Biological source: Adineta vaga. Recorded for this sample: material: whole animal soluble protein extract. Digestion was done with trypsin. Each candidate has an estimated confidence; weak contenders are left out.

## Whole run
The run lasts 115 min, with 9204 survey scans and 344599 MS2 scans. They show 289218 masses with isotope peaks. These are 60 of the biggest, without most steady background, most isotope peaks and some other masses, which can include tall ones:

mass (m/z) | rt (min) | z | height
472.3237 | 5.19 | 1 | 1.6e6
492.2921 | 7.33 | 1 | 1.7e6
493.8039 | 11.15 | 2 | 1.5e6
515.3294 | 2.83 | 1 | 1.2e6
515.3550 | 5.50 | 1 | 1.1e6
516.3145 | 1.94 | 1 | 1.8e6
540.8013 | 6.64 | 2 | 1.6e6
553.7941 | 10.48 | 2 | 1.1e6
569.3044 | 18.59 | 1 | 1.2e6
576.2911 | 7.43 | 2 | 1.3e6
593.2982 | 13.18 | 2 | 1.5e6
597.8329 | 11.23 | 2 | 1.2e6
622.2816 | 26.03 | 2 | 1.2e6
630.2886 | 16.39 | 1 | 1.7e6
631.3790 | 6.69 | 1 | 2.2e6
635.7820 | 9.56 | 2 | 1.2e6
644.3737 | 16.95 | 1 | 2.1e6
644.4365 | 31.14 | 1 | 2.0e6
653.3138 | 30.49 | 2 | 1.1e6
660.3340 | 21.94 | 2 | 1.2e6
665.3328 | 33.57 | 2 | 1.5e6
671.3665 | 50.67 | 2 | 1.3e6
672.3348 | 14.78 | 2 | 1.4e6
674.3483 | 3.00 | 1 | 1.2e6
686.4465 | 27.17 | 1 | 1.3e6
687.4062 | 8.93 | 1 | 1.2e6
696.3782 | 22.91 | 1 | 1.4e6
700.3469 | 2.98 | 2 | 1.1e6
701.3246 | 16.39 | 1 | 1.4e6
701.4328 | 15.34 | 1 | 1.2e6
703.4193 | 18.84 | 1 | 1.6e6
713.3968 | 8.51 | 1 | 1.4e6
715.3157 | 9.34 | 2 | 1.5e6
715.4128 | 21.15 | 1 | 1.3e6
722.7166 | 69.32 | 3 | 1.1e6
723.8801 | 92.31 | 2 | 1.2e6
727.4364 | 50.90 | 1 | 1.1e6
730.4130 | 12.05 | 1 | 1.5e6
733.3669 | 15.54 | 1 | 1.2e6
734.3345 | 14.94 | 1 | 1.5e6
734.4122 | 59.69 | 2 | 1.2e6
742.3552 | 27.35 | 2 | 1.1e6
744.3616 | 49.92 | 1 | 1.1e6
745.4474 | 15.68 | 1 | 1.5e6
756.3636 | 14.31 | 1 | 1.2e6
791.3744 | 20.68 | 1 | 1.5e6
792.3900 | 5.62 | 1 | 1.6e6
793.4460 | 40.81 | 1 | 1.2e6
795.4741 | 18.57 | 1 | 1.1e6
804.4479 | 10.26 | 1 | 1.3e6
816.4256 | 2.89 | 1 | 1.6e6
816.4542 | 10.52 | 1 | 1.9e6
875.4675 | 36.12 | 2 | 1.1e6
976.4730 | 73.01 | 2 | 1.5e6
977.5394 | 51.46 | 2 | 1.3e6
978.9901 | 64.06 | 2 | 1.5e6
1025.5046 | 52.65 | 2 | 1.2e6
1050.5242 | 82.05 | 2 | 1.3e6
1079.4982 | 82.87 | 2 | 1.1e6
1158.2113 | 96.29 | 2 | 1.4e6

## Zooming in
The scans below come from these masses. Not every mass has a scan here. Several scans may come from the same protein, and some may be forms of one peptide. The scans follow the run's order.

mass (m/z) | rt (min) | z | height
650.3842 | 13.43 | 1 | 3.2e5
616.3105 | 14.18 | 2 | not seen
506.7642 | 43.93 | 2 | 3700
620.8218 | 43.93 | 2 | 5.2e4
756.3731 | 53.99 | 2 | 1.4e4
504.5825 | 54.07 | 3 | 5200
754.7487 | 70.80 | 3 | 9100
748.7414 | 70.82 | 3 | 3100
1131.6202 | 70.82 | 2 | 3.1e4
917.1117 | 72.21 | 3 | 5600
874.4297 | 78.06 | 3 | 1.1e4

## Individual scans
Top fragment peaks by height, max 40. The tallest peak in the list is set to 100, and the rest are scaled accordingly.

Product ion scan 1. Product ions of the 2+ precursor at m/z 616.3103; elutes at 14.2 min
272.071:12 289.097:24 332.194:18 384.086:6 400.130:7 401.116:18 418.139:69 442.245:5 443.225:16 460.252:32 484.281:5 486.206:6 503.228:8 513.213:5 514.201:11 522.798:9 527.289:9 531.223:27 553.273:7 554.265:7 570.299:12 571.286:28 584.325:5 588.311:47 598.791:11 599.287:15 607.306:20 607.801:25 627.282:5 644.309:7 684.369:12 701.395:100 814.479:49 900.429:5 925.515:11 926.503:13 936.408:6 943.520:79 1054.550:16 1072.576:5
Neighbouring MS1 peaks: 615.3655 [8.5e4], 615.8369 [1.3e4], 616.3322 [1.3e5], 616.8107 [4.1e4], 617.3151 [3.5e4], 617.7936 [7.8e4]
Proposed peptides:
- C[Carbamidomethyl]QEILQQGQK, 99%
From: Spectrin alpha chain (EDS130_LOCUS7387, A0A813WB21, Adineta ricciae)
Peaks accounted for: 332.194 (y3), 460.252 (y4), 588.311 (y5), 701.395 (y6), 814.479 (y7), 943.520 (y8), 289.097 (b2), 418.139 (b3), 531.223 (b4), 644.309 (b5), 900.429 (b7), 442.245 (y4-H2O), 443.225 (y4-NH3), 571.286 (y5-NH3), 684.369 (y6-NH3), 925.515 (y8-H2O), 926.503 (y8-NH3), 1054.550 (y9-NH3), 527.289 (y9-H2O^2+), 272.071 (b2-NH3), 400.130 (b3-H2O), 401.116 (b3-NH3), 513.213 (b4-H2O), 514.201 (b4-NH3), 627.282 (b5-NH3), 503.228 (a4), 607.306 (precursor-H2O^2+), 607.801 (precursor-NH3^2+)

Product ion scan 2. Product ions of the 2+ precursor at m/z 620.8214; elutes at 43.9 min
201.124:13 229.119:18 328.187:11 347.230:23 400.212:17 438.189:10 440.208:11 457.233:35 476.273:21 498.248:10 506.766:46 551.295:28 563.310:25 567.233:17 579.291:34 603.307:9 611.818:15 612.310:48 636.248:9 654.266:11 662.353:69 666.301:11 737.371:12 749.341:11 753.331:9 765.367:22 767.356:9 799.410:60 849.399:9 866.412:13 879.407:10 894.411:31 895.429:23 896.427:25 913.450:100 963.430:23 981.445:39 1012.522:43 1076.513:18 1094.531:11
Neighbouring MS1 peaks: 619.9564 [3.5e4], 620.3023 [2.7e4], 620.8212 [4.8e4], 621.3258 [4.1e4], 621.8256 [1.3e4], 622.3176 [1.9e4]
Proposed peptides:
- DLVNHWESLK, 99%
From: Spectrin alpha chain (EDS130_LOCUS7387, A0A813WB21, Adineta ricciae)
Peaks accounted for: 347.230 (y3), 476.273 (y4), 662.353 (y5), 799.410 (y6), 400.212 (y6^2+), 913.450 (y7), 457.233 (y7^2+), 1012.522 (y8), 506.766 (y8^2+), 563.310 (y9^2+), 229.119 (b2), 328.187 (b3), 579.291 (b5), 765.367 (b6), 894.411 (b7), 981.445 (b8), 1094.531 (b9), 896.427 (y7-NH3), 498.248 (y8-NH3^2+), 963.430 (b8-H2O), 1076.513 (b9-H2O), 201.124 (a2), 551.295 (a5), 737.371 (a6), 611.818 (precursor-H2O^2+), 612.310 (precursor-NH3^2+), 438.189 (int. NHW), 567.233 (int. NHWE)

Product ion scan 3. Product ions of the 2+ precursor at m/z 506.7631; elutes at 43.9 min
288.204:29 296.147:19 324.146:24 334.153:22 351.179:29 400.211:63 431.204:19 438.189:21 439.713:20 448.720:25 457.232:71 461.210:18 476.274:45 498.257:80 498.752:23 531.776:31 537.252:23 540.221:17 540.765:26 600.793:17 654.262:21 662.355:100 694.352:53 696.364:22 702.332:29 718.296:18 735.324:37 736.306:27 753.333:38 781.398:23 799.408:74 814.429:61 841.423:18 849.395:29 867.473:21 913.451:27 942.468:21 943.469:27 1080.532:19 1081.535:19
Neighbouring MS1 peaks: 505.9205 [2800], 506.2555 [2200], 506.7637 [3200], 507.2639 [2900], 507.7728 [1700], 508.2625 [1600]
Against scan 2, the neutral mass is about 228.12 Da lighter. The two peak together, so the shorter may have broken off the longer in the ion source. Shared peaks include that scan's y4, y5, y6, y6^2+, y7 and y7^2+. Moved by the same mass: that scan's b5 to 351.179 (b3 here), b6 to 537.252 (b4 here), b8 to 753.333 (b6 here).
Proposed peptides:
- VNHWESLK, 99%
From: Spectrin alpha chain (EDS130_LOCUS7387, A0A813WB21, Adineta ricciae)
Peaks accounted for: 476.274 (y4), 662.355 (y5), 799.408 (y6), 400.211 (y6^2+), 913.451 (y7), 457.232 (y7^2+), 351.179 (b3), 537.252 (b4), 753.333 (b6), 781.398 (y6-H2O), 448.720 (y7-NH3^2+), 334.153 (b3-NH3), 735.324 (b6-H2O), 736.306 (b6-NH3), 849.395 (b7-NH3), 498.257 (precursor-NH3^2+), 324.146 (int. HW), 438.189 (int. NHW), 540.221 (int. HWES)

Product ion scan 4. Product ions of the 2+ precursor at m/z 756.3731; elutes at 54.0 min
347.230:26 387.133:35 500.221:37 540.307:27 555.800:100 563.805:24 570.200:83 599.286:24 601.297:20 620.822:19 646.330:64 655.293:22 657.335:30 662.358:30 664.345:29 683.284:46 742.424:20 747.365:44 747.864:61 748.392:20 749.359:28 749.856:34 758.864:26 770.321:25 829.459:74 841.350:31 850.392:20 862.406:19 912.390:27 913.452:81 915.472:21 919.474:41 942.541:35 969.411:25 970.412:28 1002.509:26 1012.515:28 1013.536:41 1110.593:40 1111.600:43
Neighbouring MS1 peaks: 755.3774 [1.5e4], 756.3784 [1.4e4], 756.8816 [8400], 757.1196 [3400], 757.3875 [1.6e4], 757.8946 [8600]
Against scan 2, the neutral mass is about 271.10 Da heavier. Shared peaks include that scan's y3, y5, y7 and y8. Moved by the same mass: that scan's b2 to 500.221 (b4 here), b3 to 599.286 (b5 here), b5 to 850.392 (b7 here).
Proposed peptides:
- C[Pyro-carbamidomethyl]KDLVNHWESLK, 65%
From: Spectrin alpha chain (EDS130_LOCUS7387, A0A813WB21, Adineta ricciae), if the peptide is right
Peaks accounted for: 347.230 (y3), 662.358 (y5), 913.452 (y7), 1012.515 (y8), 620.822 (y10^2+), 387.133 (b3), 500.221 (b4), 599.286 (b5), 850.392 (b7), 747.365 (precursor-H2O^2+), 747.864 (precursor-NH3^2+)

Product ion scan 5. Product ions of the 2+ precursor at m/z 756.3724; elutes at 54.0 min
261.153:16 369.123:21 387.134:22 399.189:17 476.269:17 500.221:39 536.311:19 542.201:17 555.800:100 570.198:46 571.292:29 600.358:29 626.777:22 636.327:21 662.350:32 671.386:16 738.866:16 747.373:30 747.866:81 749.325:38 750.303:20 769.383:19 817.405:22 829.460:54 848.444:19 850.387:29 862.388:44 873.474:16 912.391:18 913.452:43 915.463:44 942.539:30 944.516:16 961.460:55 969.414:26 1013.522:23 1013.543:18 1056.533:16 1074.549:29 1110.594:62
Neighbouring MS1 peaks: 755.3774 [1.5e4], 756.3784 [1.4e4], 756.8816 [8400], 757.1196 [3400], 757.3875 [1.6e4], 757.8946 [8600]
Relative to scan 2, the neutral mass is about 271.10 Da heavier. Shared peaks include scan 2's y4, y5 and y7. Shifted by that mass: scan 2's b2 to 500.221 (b4 here), b5 to 850.387 (b7 here).
Proposed peptides:
- C[Pyro-carbamidomethyl]KDLVNHWESLK, 70%
From: Spectrin alpha chain (EDS130_LOCUS7387, A0A813WB21, Adineta ricciae), if the peptide is right
Peaks accounted for: 476.269 (y4), 662.350 (y5), 913.452 (y7), 387.134 (b3), 500.221 (b4), 850.387 (b7), 626.777 (b10^2+), 369.123 (b3-H2O), 747.373 (precursor-H2O^2+), 747.866 (precursor-NH3^2+)

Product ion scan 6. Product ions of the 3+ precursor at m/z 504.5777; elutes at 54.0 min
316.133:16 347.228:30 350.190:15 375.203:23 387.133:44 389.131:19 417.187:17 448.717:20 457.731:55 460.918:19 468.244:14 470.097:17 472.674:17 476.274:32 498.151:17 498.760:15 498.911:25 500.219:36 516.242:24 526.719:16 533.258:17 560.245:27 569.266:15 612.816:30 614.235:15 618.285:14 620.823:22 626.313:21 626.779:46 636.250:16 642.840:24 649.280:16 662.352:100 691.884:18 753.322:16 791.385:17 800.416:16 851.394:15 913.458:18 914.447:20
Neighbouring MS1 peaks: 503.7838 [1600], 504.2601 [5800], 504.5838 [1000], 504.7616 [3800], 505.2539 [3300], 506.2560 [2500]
Proposed peptides:
- C[Pyro-carbamidomethyl]KDLVNHWESLK, 40%
From: Spectrin alpha chain (EDS130_LOCUS7387, A0A813WB21, Adineta ricciae), if the peptide is right
Peaks accounted for: 347.228 (y3), 476.274 (y4), 662.352 (y5), 913.458 (y7), 620.823 (y10^2+), 387.133 (b3), 500.219 (b4), 626.779 (b10^2+), 448.717 (y7-NH3^2+), 417.187 (b7-NH3^2+), 498.911 (precursor-NH3^3+), 316.133 (int. WE)

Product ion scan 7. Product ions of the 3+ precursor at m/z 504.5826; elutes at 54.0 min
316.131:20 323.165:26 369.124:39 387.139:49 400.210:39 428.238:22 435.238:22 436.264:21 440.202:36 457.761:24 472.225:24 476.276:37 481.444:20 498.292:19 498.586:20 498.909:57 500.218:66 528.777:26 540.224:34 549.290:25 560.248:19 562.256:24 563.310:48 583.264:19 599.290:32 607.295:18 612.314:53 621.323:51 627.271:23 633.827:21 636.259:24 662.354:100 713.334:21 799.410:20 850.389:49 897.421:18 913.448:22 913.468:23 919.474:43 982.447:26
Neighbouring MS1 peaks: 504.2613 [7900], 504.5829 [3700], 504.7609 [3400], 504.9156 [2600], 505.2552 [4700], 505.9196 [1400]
Against scan 2, the neutral mass is about 271.10 Da heavier. Recurring here: that scan's y4, y5, y6, y6^2+, y7 and y9^2+. Moved by the same mass: that scan's b2 to 500.218 (b4 here), b3 to 599.290 (b5 here), b5 to 850.389 (b7 here).
Proposed peptides:
- C[Pyro-carbamidomethyl]KDLVNHWESLK, 70%
From: Spectrin alpha chain (EDS130_LOCUS7387, A0A813WB21, Adineta ricciae), if the peptide is right
Peaks accounted for: 476.276 (y4), 662.354 (y5), 799.410 (y6), 400.210 (y6^2+), 913.448 (y7), 563.310 (y9^2+), 387.139 (b3), 500.218 (b4), 599.290 (b5), 713.334 (b6), 850.389 (b7), 583.264 (b9^2+), 323.165 (y5-NH3^2+), 612.314 (y10-NH3^2+), 369.124 (b3-H2O), 472.225 (a4), 498.586 (precursor-H2O^3+), 498.909 (precursor-NH3^3+), 316.131 (int. WE), 540.224 (int. HWES)

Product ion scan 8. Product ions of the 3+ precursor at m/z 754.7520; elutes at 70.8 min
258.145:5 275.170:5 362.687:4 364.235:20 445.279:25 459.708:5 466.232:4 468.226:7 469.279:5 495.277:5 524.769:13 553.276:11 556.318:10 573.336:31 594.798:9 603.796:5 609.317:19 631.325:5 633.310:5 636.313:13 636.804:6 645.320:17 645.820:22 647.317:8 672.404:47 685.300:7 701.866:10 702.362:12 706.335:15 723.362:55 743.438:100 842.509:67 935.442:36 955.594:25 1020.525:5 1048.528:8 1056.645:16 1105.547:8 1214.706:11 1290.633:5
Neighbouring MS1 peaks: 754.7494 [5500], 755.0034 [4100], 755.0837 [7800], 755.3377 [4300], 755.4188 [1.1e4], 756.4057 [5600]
Proposed peptides:
- LHIMNNPDIGTTLVAVQGLQK, 99%
From: Spectrin alpha chain (EDS130_LOCUS7387, A0A813WB21, Adineta ricciae)
Peaks accounted for: 275.170 (y2), 445.279 (y4), 573.336 (y5), 672.404 (y6), 743.438 (y7), 842.509 (y8), 955.594 (y9), 1056.645 (y10), 1214.706 (y12), 364.235 (b3), 495.277 (b4), 609.317 (b5), 723.362 (b6), 935.442 (b8), 468.226 (b8^2+), 1048.528 (b9), 524.769 (b9^2+), 1105.547 (b10), 553.276 (b10^2+), 603.796 (b11^2+), 258.145 (y2-NH3), 556.318 (y5-NH3), 706.335 (b6-NH3), 459.708 (b8-NH3^2+), 594.798 (b11-H2O^2+), 1290.633 (b12-NH3), 645.320 (b12-H2O^2+), 645.820 (b12-NH3^2+), 701.866 (b13-H2O^2+), 702.362 (b13-NH3^2+), 1020.525 (a9)

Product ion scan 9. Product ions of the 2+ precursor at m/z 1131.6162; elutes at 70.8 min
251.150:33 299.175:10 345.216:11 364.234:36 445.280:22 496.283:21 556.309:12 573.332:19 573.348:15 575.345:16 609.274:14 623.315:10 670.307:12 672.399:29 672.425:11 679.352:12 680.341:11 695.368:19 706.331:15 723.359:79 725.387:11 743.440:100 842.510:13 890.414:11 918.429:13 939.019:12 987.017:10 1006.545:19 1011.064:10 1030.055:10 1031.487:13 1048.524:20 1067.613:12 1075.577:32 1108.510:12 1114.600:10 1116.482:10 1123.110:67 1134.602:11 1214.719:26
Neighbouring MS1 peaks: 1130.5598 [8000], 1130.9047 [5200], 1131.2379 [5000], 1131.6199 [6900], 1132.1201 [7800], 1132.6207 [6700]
The same neutral mass as scan 8, at another charge and at about the same time. Shared peaks include that scan's b6, b9, y4, y5, y6, y7, y8 and y12.
Proposed peptides:
- LHIMNNPDIGTTLVAVQGLQK, 90%
From: Spectrin alpha chain (EDS130_LOCUS7387, A0A813WB21, Adineta ricciae)
Peaks accounted for: 445.280 (y4), 573.332 (y5), 672.399 (y6), 743.440 (y7), 842.510 (y8), 1214.719 (y12), 1006.545 (y19^2+), 251.150 (b2), 364.234 (b3), 723.359 (b6), 1048.524 (b9), 556.309 (y5-NH3), 706.331 (b6-NH3), 695.368 (a6), 1123.110 (precursor-NH3^2+)

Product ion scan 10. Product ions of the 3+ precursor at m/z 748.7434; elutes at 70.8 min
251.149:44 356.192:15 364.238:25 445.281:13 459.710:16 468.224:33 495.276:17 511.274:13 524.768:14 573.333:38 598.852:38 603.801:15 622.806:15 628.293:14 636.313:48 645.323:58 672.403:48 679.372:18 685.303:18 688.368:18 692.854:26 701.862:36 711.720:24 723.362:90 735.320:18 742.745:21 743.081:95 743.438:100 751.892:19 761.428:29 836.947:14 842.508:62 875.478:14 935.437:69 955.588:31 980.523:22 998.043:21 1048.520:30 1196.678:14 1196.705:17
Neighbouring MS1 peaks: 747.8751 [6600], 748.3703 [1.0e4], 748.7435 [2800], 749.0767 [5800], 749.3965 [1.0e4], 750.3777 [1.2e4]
Relative to scan 9, this peptide measures about 18.01 Da lighter. The peaks in common include scan 9's b3, b6, b9, y4, y5, y6, y7 and y8. Shifted by that mass: scan 9's y12 to 1196.705.
Proposed peptides:
- LHIMNNPDIGTT[Dehydrated]LVAVQGLQK, 75%
- LHIMNNPDIGT[Dehydrated]TLVAVQGLQK, 15%
Localization is not certain.
From: Spectrin alpha chain (EDS130_LOCUS7387, A0A813WB21, Adineta ricciae)
Fragments explained for the leading candidate: 445.281 (y4), 573.333 (y5), 672.403 (y6), 743.438 (y7), 842.508 (y8), 955.588 (y9), 1196.705 (y12), 598.852 (y12^2+), 761.428 (y15^2+), 875.478 (y17^2+), 251.149 (b2), 364.238 (b3), 495.276 (b4), 723.362 (b6), 935.437 (b8), 468.224 (b8^2+), 1048.520 (b9), 524.768 (b9^2+), 603.801 (b11^2+), 645.323 (b12^2+), 701.862 (b13^2+), 459.710 (b8-NH3^2+), 636.313 (b12-H2O^2+), 692.854 (b13-H2O^2+), 742.745 (precursor-H2O^3+), 743.081 (precursor-NH3^3+), 356.192 (int. AVQG)

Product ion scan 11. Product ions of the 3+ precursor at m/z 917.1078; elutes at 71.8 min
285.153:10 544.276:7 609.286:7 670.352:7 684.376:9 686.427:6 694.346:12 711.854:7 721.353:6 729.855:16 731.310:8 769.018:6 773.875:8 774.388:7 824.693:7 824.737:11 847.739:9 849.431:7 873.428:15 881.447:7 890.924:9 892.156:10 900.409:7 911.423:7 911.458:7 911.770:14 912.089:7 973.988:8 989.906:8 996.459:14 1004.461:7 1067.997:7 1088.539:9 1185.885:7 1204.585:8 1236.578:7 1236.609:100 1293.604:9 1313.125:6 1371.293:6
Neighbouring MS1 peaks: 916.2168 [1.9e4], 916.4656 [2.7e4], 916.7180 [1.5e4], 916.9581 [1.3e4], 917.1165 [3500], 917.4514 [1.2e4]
Proposed peptides:
- KLDESLTYHNWASSLDEENAWIK, 90%
From: Spectrin alpha chain (EDS130_LOCUS7387, A0A813WB21, Adineta ricciae)
Peaks accounted for: 1004.461 (y8), 1204.585 (y10), 544.276 (b9^2+), 729.855 (b12^2+), 873.428 (b15^2+), 1293.604 (b22-NH3^2+)

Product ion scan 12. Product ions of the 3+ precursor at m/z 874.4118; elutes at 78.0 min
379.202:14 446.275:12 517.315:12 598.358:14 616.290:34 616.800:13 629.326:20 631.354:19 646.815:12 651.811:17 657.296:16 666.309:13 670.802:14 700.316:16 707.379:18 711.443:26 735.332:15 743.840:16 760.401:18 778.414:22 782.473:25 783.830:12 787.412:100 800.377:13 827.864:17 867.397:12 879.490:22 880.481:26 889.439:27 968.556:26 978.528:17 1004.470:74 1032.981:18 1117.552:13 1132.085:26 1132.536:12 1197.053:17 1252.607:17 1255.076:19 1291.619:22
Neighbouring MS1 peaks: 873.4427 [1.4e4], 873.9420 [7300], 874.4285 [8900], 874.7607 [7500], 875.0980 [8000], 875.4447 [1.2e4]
Proposed peptides:
- LDESLTYHNWASSLDEENAWIK, 90%
From: Spectrin alpha chain (EDS130_LOCUS7387, A0A813WB21, Adineta ricciae)
Peaks accounted for: 446.275 (y3), 517.315 (y4), 631.354 (y5), 760.401 (y6), 889.439 (y7), 1004.470 (y8), 1117.552 (y9), 1291.619 (y11), 1132.536 (y19^2+), 1197.053 (y20^2+), 657.296 (b11-NH3^2+), 700.316 (b12-H2O^2+), 743.840 (b13-H2O^2+), 800.377 (b14-H2O^2+)

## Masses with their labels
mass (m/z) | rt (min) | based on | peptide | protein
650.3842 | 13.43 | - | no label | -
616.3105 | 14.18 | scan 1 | C[Carbamidomethyl]QEILQQGQK | Spectrin alpha chain (A0A813WB21)
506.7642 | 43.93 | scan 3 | VNHWESLK | Spectrin alpha chain (A0A813WB21)
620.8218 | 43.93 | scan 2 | DLVNHWESLK | Spectrin alpha chain (A0A813WB21)
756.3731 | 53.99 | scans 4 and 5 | C[Pyro-carbamidomethyl]KDLVNHWESLK (uncertain) | Spectrin alpha chain (A0A813WB21), if the peptide is right
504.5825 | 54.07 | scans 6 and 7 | C[Pyro-carbamidomethyl]KDLVNHWESLK (uncertain) | Spectrin alpha chain (A0A813WB21), if the peptide is right
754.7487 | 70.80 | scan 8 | LHIMNNPDIGTTLVAVQGLQK | Spectrin alpha chain (A0A813WB21)
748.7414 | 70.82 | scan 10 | LHIMNNPDIGTT[Dehydrated]LVAVQGLQK (site uncertain) | Spectrin alpha chain (A0A813WB21)
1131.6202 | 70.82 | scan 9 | LHIMNNPDIGTTLVAVQGLQK | Spectrin alpha chain (A0A813WB21)
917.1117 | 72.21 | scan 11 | KLDESLTYHNWASSLDEENAWIK | Spectrin alpha chain (A0A813WB21)
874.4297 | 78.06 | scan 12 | LDESLTYHNWASSLDEENAWIK | Spectrin alpha chain (A0A813WB21)

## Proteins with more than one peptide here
- Scans 1, 2, 3, 8, 9, 10, 11 and 12: 6 peptides of Spectrin alpha chain (EDS130_LOCUS7387, A0A813WB21, Adineta ricciae). These scans cover residues 1701-1710, 1719-1741, 1744-1764 and 1780-1789 of its 2350 residues. Scans 4, 5, 6 and 7 may belong here too.